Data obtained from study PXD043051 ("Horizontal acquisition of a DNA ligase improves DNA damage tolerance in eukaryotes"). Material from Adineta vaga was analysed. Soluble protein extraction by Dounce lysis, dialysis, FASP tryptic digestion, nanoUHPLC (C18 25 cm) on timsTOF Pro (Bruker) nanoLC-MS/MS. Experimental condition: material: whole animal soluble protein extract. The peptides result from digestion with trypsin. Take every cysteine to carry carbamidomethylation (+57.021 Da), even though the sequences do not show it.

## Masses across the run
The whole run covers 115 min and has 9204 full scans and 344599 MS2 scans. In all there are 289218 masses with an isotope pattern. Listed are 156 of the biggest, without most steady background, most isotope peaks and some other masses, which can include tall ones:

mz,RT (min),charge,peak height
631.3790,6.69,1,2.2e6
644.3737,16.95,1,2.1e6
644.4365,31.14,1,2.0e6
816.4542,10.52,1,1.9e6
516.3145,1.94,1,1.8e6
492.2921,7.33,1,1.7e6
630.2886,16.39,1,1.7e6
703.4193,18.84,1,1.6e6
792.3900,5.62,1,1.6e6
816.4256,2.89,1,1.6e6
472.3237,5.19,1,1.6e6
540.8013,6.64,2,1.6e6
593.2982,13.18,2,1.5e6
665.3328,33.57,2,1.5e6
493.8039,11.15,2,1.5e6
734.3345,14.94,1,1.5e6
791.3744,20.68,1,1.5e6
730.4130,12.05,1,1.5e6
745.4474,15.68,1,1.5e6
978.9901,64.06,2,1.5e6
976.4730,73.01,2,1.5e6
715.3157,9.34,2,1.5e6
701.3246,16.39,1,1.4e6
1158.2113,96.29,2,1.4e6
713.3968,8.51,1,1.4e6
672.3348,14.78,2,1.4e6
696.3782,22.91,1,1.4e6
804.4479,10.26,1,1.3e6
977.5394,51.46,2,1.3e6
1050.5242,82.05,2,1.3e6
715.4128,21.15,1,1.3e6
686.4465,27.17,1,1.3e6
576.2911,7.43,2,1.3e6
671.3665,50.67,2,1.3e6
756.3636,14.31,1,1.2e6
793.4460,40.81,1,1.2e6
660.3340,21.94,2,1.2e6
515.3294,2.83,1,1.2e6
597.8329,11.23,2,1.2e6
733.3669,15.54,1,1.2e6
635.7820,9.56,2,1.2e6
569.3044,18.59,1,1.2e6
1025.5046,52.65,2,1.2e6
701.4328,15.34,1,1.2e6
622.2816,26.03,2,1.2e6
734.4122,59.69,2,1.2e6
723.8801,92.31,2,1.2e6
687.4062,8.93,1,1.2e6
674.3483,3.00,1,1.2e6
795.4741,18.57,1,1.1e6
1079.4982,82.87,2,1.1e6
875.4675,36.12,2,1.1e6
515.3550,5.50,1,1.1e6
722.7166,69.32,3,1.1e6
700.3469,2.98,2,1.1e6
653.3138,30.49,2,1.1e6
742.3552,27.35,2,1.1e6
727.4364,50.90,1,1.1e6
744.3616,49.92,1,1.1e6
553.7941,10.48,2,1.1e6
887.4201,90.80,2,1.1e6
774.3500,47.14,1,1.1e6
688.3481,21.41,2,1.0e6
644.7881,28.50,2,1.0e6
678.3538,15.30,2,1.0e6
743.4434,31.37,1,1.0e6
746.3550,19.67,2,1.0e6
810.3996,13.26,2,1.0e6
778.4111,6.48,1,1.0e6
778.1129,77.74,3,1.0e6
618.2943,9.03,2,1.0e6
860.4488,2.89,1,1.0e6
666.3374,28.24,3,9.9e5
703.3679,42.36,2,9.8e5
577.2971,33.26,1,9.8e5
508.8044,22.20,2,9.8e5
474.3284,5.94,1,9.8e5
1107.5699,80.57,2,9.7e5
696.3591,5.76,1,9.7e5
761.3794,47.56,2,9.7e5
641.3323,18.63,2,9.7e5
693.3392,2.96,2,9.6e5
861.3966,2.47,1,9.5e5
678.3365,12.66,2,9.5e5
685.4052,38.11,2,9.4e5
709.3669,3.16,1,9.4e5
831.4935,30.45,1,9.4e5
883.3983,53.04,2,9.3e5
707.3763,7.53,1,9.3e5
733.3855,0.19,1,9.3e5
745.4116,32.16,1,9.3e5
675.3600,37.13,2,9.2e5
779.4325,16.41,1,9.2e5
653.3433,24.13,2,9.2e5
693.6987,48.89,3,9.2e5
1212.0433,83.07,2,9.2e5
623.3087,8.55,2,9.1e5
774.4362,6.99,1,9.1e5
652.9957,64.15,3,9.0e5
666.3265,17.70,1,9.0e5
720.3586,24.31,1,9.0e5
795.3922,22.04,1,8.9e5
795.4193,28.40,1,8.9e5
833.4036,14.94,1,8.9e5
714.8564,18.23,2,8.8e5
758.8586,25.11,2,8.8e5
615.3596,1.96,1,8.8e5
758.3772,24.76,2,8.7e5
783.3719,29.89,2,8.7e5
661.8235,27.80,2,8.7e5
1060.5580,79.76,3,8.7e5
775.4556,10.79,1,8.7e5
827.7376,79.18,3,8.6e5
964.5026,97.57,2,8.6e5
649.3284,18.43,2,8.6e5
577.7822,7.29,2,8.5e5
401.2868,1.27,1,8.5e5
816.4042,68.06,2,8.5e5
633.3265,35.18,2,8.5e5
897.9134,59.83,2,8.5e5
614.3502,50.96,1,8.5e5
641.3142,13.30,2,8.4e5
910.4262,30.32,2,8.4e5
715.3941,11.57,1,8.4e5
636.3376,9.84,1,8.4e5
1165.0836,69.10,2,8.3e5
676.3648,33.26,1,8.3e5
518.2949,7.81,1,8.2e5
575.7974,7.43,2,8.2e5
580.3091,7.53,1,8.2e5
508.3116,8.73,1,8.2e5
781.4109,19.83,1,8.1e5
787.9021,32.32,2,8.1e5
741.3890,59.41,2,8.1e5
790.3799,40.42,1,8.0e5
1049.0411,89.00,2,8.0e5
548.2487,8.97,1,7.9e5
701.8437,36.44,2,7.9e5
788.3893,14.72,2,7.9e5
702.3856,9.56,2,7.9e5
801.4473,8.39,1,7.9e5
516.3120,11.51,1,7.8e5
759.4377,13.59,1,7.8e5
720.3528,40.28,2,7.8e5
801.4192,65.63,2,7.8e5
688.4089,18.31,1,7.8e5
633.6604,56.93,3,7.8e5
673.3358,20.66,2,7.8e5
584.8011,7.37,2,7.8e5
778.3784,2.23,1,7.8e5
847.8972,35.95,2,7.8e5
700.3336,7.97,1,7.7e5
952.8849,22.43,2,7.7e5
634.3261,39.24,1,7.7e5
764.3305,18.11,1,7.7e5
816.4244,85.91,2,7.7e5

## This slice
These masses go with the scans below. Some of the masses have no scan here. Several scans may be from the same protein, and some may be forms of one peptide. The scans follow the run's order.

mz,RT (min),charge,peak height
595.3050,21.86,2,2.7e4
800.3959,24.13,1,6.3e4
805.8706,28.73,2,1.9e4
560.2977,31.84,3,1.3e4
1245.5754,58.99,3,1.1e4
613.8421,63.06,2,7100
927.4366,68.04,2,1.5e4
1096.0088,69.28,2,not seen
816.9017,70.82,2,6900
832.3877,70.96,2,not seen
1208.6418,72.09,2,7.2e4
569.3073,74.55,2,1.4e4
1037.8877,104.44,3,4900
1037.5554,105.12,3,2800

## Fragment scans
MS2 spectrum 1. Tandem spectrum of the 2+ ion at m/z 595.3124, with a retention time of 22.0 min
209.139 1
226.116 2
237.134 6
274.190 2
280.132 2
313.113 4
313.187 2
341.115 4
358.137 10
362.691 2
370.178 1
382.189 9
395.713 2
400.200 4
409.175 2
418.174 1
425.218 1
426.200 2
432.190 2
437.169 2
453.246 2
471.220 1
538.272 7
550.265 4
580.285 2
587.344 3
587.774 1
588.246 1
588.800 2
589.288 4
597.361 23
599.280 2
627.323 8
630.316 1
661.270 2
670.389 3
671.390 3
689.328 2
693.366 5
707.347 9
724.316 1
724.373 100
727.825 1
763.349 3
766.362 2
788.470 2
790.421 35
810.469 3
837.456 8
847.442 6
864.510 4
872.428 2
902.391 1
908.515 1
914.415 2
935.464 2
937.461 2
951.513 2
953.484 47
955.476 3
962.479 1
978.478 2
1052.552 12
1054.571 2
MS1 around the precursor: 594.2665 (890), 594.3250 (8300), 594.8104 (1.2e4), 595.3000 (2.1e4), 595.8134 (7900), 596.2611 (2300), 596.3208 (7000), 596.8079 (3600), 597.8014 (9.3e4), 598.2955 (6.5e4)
Annotated peaks: 693.37 -> y6; 790.42 -> y7; 395.71 -> y7²⁺; 953.48 -> y8; 1052.55 -> y9; 237.13 -> b2; 400.20 -> b3; 370.18 -> b7²⁺; 382.19 -> b3-H2O; 209.14 -> a2; 432.19 -> internal YPGN; 453.25 -> internal PGNAL
Candidates:
1. HVYPGNALYR (0.80)
2. other (0.20)
Source protein: a variant or close relative of Reverse transcriptase domain-containing protein (KXQ929_LOCUS6439, A0A818PK75, Adineta steineri), if the peptide is right

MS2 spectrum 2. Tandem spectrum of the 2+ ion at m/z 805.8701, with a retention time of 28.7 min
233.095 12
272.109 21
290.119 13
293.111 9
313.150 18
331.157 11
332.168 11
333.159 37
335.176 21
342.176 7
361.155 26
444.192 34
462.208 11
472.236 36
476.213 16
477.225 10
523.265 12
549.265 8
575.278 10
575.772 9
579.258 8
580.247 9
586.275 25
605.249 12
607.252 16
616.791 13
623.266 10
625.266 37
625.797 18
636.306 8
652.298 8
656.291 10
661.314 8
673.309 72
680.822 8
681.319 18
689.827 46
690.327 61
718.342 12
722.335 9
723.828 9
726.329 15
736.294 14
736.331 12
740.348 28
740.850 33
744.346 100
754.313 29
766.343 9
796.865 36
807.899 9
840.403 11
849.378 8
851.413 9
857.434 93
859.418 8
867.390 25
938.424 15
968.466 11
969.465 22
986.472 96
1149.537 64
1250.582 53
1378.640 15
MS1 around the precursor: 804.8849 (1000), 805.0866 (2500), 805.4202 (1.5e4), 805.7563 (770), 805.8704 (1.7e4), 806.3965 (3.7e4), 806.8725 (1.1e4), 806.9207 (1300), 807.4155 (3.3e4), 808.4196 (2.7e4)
Annotated peaks: 335.18 -> y3; 472.24 -> y4; 586.28 -> y5; 673.31 -> y6; 744.35 -> y7; 857.43 -> y8; 986.47 -> y9; 1149.54 -> y10; 575.28 -> y10²⁺; 1250.58 -> y11; 625.80 -> y11²⁺; 661.31 -> y12²⁺; 1378.64 -> y13; 689.83 -> y13²⁺; 740.35 -> y14²⁺; 233.10 -> b2; 290.12 -> b3; 361.16 -> b4; 462.21 -> b5; 625.27 -> b6; 754.31 -> b7; 867.39 -> b8; 938.42 -> b9; 656.29 -> y6-NH3; 726.33 -> y7-H2O; 840.40 -> y8-NH3; 968.47 -> y9-H2O; 616.79 -> y11-H2O²⁺; 680.82 -> y13-H2O²⁺; 681.32 -> y13-NH3²⁺; 272.11 -> b3-H2O; 444.19 -> b5-H2O; 607.25 -> b6-H2O; 736.29 -> b7-H2O; 849.38 -> b8-H2O; 333.16 -> a4; 796.87 -> parent-H2O²⁺; 293.11 -> internal YE; 690.33 -> y13²⁺ M+1; 740.85 -> y14²⁺ M+1
Candidates:
1. MTGATYELASNHMGK (0.99)
Source protein: a variant or close relative of Reverse transcriptase domain-containing protein (KXQ929_LOCUS6439, A0A818PK75, Adineta steineri)

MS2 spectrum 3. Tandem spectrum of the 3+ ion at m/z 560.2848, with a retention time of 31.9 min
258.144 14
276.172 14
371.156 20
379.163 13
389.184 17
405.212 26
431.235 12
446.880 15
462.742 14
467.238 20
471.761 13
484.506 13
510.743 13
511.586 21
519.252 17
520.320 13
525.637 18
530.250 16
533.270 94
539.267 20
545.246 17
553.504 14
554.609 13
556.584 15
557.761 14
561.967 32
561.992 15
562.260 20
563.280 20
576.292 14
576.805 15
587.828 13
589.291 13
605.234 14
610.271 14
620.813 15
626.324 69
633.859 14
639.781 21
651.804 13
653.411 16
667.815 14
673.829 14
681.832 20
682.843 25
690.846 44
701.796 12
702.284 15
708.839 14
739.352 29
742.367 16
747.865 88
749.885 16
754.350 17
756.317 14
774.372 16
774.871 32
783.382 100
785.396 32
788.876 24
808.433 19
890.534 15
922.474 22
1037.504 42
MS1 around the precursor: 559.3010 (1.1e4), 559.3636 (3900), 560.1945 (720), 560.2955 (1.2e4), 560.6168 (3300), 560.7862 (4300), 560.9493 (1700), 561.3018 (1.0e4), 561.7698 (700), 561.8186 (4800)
Annotated peaks: 276.17 -> y2; 405.21 -> y3; 533.27 -> y4; 808.43 -> y6; 922.47 -> y7; 1037.50 -> y8; 519.25 -> y8²⁺; 626.32 -> y10²⁺; 690.85 -> y11²⁺; 747.87 -> y12²⁺; 783.38 -> y13²⁺; 510.74 -> y8-NH3²⁺; 681.83 -> y11-H2O²⁺; 774.37 -> y13-H2O²⁺; 774.87 -> y13-NH3²⁺; 739.35 -> b7-H2O; 554.61 -> parent-NH3³⁺
Candidates:
1. IANETIDNFKQETR (0.99)
Source protein: Large ribosomal subunit protein mL50 (EDS130_LOCUS6993, A0A813T9P2, Adineta ricciae)

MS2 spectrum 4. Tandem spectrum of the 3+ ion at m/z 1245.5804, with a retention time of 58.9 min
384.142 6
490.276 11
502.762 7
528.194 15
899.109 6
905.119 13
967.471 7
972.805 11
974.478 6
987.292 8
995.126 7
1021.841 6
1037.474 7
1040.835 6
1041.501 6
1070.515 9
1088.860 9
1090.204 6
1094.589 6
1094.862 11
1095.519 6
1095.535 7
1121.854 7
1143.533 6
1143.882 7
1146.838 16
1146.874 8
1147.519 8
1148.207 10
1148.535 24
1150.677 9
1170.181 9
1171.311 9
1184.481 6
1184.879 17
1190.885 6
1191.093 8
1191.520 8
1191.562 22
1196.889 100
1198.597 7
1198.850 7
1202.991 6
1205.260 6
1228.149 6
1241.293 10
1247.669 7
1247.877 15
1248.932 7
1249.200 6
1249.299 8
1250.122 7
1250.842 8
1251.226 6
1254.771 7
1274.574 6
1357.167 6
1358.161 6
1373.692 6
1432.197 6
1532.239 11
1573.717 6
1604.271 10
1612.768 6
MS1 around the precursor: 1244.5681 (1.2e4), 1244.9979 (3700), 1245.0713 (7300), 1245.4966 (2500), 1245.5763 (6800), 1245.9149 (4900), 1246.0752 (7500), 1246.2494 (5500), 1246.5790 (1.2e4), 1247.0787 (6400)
Annotated peaks: -
Candidates: unidentified

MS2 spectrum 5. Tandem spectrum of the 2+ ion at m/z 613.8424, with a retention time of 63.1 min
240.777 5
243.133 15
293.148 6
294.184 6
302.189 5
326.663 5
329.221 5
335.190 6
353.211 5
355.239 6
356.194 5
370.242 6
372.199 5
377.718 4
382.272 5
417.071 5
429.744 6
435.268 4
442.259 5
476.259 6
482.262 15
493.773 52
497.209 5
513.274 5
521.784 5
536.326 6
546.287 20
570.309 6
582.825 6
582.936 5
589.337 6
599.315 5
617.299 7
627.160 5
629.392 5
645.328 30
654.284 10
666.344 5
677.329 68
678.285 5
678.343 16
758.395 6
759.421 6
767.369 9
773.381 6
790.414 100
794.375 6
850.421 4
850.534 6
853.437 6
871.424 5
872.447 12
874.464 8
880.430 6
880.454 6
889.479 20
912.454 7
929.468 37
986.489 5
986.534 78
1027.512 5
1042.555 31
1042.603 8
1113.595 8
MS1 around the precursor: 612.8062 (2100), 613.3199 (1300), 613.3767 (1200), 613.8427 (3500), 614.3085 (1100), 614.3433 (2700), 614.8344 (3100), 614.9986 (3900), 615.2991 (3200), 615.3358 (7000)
Annotated peaks: 335.19 -> y3; 482.26 -> y4; 645.33 -> y5; 758.40 -> y6; 872.45 -> y7; 929.47 -> y8; 1042.56 -> y9; 521.78 -> y9²⁺; 1113.60 -> y10; 355.24 -> b4; 912.45 -> y8-NH3; 513.27 -> y9-NH3²⁺; 356.19 -> internal ALGN
Candidates:
1. LALGNIYFSTK (0.99)
Source protein: Reverse transcriptase domain-containing protein (KXQ929_LOCUS6439, A0A818PK75, Adineta steineri)
Another precursor seems to contribute: LEPVIMELER/2 at m/z 614.83, with 243.13 -> b2; 546.29 -> y4; 677.33 -> y5; 790.41 -> y6; 889.48 -> y7; 986.53 -> y8

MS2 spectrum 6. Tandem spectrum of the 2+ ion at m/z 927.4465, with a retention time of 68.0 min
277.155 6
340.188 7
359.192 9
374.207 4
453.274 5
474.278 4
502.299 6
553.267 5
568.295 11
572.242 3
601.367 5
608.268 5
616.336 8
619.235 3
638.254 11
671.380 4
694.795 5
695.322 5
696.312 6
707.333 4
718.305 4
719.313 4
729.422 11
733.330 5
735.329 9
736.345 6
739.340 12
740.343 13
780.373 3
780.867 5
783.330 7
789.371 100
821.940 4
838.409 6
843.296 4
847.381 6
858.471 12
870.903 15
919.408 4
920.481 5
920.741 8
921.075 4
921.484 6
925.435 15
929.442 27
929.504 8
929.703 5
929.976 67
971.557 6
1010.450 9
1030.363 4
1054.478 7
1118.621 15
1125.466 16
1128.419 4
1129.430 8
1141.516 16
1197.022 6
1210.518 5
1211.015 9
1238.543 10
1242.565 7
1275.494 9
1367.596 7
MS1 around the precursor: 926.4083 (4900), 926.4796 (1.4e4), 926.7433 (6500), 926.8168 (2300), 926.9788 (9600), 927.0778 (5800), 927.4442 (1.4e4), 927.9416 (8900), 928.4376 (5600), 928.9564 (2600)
Annotated peaks: 733.33 -> y6; 847.38 -> y7; 1010.45 -> y8; 1125.47 -> y9; 1238.54 -> y10; 1367.60 -> y11; 789.37 -> y13²⁺; 870.90 -> y14²⁺; 277.16 -> b2; 374.21 -> b3; 616.34 -> b5; 729.42 -> b6; 780.37 -> y13-H2O²⁺; 780.87 -> y13-NH3²⁺; 340.19 -> internal PLE; 453.27 -> internal PLEI; 568.30 -> internal PLEID
Candidates:
1. LYPLEIDYNNDEVEK (0.99)
Source protein: Poly [ADP-ribose] polymerase (XAT740_LOCUS19894, A0A814RDQ3, Adineta ricciae)

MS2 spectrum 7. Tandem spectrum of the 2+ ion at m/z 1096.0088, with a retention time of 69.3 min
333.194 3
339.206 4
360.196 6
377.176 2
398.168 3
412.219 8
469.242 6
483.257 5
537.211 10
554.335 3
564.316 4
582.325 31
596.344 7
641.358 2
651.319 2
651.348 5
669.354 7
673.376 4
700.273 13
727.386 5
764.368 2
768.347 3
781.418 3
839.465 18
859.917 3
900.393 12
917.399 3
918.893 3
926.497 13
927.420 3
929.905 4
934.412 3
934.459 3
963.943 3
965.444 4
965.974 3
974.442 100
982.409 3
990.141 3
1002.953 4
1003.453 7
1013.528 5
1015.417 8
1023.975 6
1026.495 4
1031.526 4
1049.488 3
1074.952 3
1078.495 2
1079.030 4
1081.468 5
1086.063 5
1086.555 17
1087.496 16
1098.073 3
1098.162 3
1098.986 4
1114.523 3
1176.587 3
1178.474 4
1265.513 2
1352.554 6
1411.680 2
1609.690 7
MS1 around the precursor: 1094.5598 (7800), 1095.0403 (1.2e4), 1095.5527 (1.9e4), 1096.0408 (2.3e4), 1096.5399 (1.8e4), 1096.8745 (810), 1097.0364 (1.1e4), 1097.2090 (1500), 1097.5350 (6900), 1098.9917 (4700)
Annotated peaks: 377.18 -> y3; 537.21 -> y4; 700.27 -> y5; 900.39 -> y7; 1015.42 -> y8; 1178.47 -> y9; 1265.51 -> y10; 1352.55 -> y11; 1609.69 -> y14; 974.44 -> y18²⁺; 1023.98 -> y19²⁺; 412.22 -> b5; 469.24 -> b6; 582.33 -> b7; 669.35 -> b8; 839.47 -> b10; 926.50 -> b11; 1013.53 -> b12; 1176.59 -> b13; 917.40 -> y17-NH3²⁺; 965.44 -> y18-H2O²⁺; 564.32 -> b7-H2O; 651.35 -> b8-H2O; 1087.50 -> parent-NH3²⁺; 339.21 -> internal PAGI; 483.26 -> internal PAGISG
Candidates:
1. SGVPAGISGLSSYDSLYCDSR (0.99)
Source protein: Reverse transcriptase domain-containing protein (KXQ929_LOCUS6439, A0A818PK75, Adineta steineri)

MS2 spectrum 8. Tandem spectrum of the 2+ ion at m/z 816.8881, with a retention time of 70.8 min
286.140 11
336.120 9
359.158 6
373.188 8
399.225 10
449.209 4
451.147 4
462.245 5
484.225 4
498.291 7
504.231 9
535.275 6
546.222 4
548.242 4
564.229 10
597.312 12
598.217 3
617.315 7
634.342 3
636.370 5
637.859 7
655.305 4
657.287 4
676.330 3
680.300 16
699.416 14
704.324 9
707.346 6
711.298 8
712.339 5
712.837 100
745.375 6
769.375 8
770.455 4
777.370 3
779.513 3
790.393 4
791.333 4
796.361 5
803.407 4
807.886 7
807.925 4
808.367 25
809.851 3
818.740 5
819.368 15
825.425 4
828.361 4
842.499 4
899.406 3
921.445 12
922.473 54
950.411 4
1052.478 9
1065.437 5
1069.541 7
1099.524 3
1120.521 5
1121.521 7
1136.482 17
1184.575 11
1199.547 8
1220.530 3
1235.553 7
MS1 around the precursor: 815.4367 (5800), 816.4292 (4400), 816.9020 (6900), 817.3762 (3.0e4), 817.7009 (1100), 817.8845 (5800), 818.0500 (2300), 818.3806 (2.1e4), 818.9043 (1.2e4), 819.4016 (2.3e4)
Annotated peaks: 825.43 -> y7; 922.47 -> y8; 1069.54 -> y9; 535.28 -> y9²⁺; 1184.58 -> y10; 336.12 -> b3; 449.21 -> b4; 564.23 -> b5; 711.30 -> b6; 808.37 -> b7; 546.22 -> b5-H2O; 807.89 -> parent-H2O²⁺
Candidates:
1. DGYIDFPEFVGAFR (0.90)
Source protein: EF-hand domain-containing protein (IZO911_LOCUS33443, A0A818IEF5, Adineta steineri)
Another precursor seems to contribute: DGLLVGECDLNLCR/2 at m/z 817.39, with 286.14 -> b3; 399.23 -> b4; 498.29 -> b5; 790.39 -> y6; 1136.48 -> y9; 1235.55 -> y10

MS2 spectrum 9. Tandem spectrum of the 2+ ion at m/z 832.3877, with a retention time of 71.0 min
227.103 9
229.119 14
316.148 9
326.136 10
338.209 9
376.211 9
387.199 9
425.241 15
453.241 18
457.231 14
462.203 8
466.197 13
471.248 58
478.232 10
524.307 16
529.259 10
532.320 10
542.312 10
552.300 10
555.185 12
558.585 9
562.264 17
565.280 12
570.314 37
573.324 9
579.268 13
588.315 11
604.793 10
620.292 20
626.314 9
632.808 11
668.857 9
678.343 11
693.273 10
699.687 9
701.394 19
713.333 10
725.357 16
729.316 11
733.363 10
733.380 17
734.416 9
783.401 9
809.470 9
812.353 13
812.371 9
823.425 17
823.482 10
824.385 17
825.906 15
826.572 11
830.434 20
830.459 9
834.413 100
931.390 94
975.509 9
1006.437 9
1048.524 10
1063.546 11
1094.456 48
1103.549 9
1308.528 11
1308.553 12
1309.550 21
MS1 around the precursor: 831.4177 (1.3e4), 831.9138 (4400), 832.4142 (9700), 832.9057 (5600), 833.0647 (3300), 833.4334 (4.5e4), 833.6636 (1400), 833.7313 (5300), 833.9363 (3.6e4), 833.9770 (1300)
Annotated peaks: 931.39 -> y8; 466.20 -> y8²⁺; 1094.46 -> y9; 1308.55 -> y11; 471.25 -> b4; 570.31 -> b5; 733.38 -> b6; 830.43 -> b7; 529.26 -> y4-H2O; 338.21 -> b3-H2O; 453.24 -> b4-H2O; 552.30 -> b5-H2O
Candidates:
1. EILDVYPDGDAWDR (0.85)
2. other (0.15)
Source protein: Uncharacterized protein (EDS130_LOCUS29850, A0A815HWG0, Adineta ricciae)

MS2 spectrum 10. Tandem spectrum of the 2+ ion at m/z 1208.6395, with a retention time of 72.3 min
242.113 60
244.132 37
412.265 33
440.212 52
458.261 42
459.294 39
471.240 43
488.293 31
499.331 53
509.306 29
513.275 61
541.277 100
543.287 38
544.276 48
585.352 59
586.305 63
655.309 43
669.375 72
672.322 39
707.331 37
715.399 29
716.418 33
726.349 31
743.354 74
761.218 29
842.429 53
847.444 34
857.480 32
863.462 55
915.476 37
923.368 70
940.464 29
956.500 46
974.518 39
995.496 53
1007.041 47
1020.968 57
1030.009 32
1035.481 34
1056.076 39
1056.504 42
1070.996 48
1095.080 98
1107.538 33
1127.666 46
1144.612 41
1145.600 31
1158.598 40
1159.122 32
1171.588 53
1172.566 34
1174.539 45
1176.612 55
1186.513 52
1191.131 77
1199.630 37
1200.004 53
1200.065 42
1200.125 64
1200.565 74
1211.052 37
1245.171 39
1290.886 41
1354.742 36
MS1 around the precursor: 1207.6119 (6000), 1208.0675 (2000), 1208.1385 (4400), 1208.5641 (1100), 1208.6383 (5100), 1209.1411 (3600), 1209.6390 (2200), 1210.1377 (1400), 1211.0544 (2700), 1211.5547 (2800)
Annotated peaks: -
Candidates: unidentified

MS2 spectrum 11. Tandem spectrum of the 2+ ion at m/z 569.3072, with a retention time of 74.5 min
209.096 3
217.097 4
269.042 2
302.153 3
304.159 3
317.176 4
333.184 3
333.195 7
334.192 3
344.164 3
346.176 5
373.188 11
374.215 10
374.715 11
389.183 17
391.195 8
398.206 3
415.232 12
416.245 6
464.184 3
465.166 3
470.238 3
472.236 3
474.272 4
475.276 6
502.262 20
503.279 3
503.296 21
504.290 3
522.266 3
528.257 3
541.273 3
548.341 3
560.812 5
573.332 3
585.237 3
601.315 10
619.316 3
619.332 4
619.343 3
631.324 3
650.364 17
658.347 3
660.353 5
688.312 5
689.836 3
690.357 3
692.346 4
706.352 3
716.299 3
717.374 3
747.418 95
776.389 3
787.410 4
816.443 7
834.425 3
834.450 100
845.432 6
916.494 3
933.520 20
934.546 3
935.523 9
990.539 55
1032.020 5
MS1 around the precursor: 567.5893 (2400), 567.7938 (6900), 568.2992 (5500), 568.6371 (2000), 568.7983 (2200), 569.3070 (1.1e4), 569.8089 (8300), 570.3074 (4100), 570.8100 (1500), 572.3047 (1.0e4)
Annotated peaks: 333.20 -> y2; 503.30 -> y4; 650.36 -> y5; 747.42 -> y6; 374.22 -> y6²⁺; 834.45 -> y7; 933.52 -> y8; 990.54 -> y9; 391.20 -> b4; 692.35 -> b7; 317.18 -> y5-NH3²⁺; 816.44 -> y7-H2O; 916.49 -> y8-NH3; 373.19 -> b4-H2O; 470.24 -> b5-H2O; 787.41 -> b8-H2O; 389.18 -> internal SPFG; 415.23 -> internal PFGI; 601.32 -> internal PFGIW
Candidates:
1. FGVSPFGIWK (0.99)
Source protein: Reverse transcriptase domain-containing protein (KXQ929_LOCUS6439, A0A818PK75, Adineta steineri)

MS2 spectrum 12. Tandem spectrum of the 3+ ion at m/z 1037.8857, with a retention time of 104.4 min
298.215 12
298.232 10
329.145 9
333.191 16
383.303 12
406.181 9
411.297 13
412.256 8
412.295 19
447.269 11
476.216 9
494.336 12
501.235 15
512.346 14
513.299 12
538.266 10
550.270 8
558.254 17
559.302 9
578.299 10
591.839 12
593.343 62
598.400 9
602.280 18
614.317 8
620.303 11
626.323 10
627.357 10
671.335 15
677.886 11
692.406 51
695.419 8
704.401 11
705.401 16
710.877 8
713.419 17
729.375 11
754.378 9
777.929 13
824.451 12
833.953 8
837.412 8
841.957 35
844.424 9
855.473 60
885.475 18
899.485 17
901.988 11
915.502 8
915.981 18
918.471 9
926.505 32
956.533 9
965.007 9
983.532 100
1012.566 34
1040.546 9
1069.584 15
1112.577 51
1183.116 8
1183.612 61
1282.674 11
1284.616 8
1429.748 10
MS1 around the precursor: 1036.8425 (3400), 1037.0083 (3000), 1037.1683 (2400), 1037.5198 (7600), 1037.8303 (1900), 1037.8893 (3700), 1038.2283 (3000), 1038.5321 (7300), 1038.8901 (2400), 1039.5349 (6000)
Annotated peaks: 333.19 -> y3; 593.34 -> y5; 692.41 -> y6; 855.47 -> y7; 926.51 -> y8; 983.53 -> y9; 1112.58 -> y10; 1183.61 -> y11; 1282.67 -> y12; 1429.75 -> y13; 841.96 -> b18²⁺; 915.50 -> b19²⁺; 965.01 -> b20²⁺; 298.22 -> internal ALI; 329.15 -> internal AEGA
Candidates:
1. VALITGGSDGIGLATAQR[Deamidated]FVAEGAYVFITGR (0.80)
2. other (0.20)
Source protein: Uncharacterized protein (IZO911_LOCUS37620, A0A815ICN1, Adineta steineri), if the peptide is right

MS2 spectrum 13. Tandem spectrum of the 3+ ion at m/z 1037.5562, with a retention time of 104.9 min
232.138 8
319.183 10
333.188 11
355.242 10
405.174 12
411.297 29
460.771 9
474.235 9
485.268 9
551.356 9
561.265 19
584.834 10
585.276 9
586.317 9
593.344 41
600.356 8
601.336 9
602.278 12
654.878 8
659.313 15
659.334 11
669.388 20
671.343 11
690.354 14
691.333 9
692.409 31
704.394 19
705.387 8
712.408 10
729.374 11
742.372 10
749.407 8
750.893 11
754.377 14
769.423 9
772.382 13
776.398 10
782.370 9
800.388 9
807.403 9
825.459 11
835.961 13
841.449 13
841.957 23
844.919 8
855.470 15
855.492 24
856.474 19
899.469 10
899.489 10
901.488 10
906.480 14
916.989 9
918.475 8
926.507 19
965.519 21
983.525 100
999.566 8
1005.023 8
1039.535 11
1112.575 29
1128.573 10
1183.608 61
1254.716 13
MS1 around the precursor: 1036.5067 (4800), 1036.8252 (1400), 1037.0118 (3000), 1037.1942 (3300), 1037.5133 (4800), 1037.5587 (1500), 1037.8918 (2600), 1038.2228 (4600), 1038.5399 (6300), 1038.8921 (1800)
Annotated peaks: 232.14 -> y2; 333.19 -> y3; 593.34 -> y5; 692.41 -> y6; 855.47 -> y7; 926.51 -> y8; 983.53 -> y9; 1112.58 -> y10; 1183.61 -> y11; 841.45 -> b18²⁺; 965.52 -> y9-H2O; 906.48 -> b19-NH3²⁺; 841.96 -> b18²⁺ M+1
Candidates:
1. VALITGGSDGIGLATAQRFVAEGAYVFITGR (0.90)
Source protein: Uncharacterized protein (IZO911_LOCUS37620, A0A815ICN1, Adineta steineri)

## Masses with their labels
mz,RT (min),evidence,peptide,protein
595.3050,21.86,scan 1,HVYPGNALYR (uncertain),"a variant or close relative of Reverse transcriptase domain-containing protein (A0A818PK75), if the peptide is right"
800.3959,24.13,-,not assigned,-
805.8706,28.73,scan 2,MTGATYELASNHMGK,a variant or close relative of Reverse transcriptase domain-containing protein (A0A818PK75)
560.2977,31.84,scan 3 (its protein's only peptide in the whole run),IANETIDNFKQETR,Large ribosomal subunit protein mL50 (A0A813T9P2) (rests on one peptide)
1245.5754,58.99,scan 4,not assigned,-
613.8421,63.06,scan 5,LALGNIYFSTK,Reverse transcriptase domain-containing protein (A0A818PK75)
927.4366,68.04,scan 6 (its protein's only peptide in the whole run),LYPLEIDYNNDEVEK,Poly [ADP-ribose] polymerase (A0A814RDQ3) (rests on one peptide)
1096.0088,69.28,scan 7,SGVPAGISGLSSYDSLYCDSR,Reverse transcriptase domain-containing protein (A0A818PK75)
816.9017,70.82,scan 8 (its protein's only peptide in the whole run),DGYIDFPEFVGAFR,EF-hand domain-containing protein (A0A818IEF5) (rests on one peptide)
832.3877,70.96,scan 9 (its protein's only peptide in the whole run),EILDVYPDGDAWDR,Uncharacterized protein (A0A815HWG0) (rests on one peptide)
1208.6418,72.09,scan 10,not assigned,-
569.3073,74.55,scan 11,FGVSPFGIWK,Reverse transcriptase domain-containing protein (A0A818PK75)
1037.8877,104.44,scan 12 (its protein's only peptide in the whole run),VALITGGSDGIGLATAQR[Deamidated]FVAEGAYVFITGR (uncertain),"Uncharacterized protein (A0A815ICN1), if the peptide is right (rests on one peptide)"
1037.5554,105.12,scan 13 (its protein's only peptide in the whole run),VALITGGSDGIGLATAQRFVAEGAYVFITGR,Uncharacterized protein (A0A815ICN1) (rests on one peptide)

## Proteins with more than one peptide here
- Scans 2, 5, 7 and 11: 4 peptides of Reverse transcriptase domain-containing protein (KXQ929_LOCUS6439, A0A818PK75, Adineta steineri) or of its close relatives. Scan 1 may belong here too.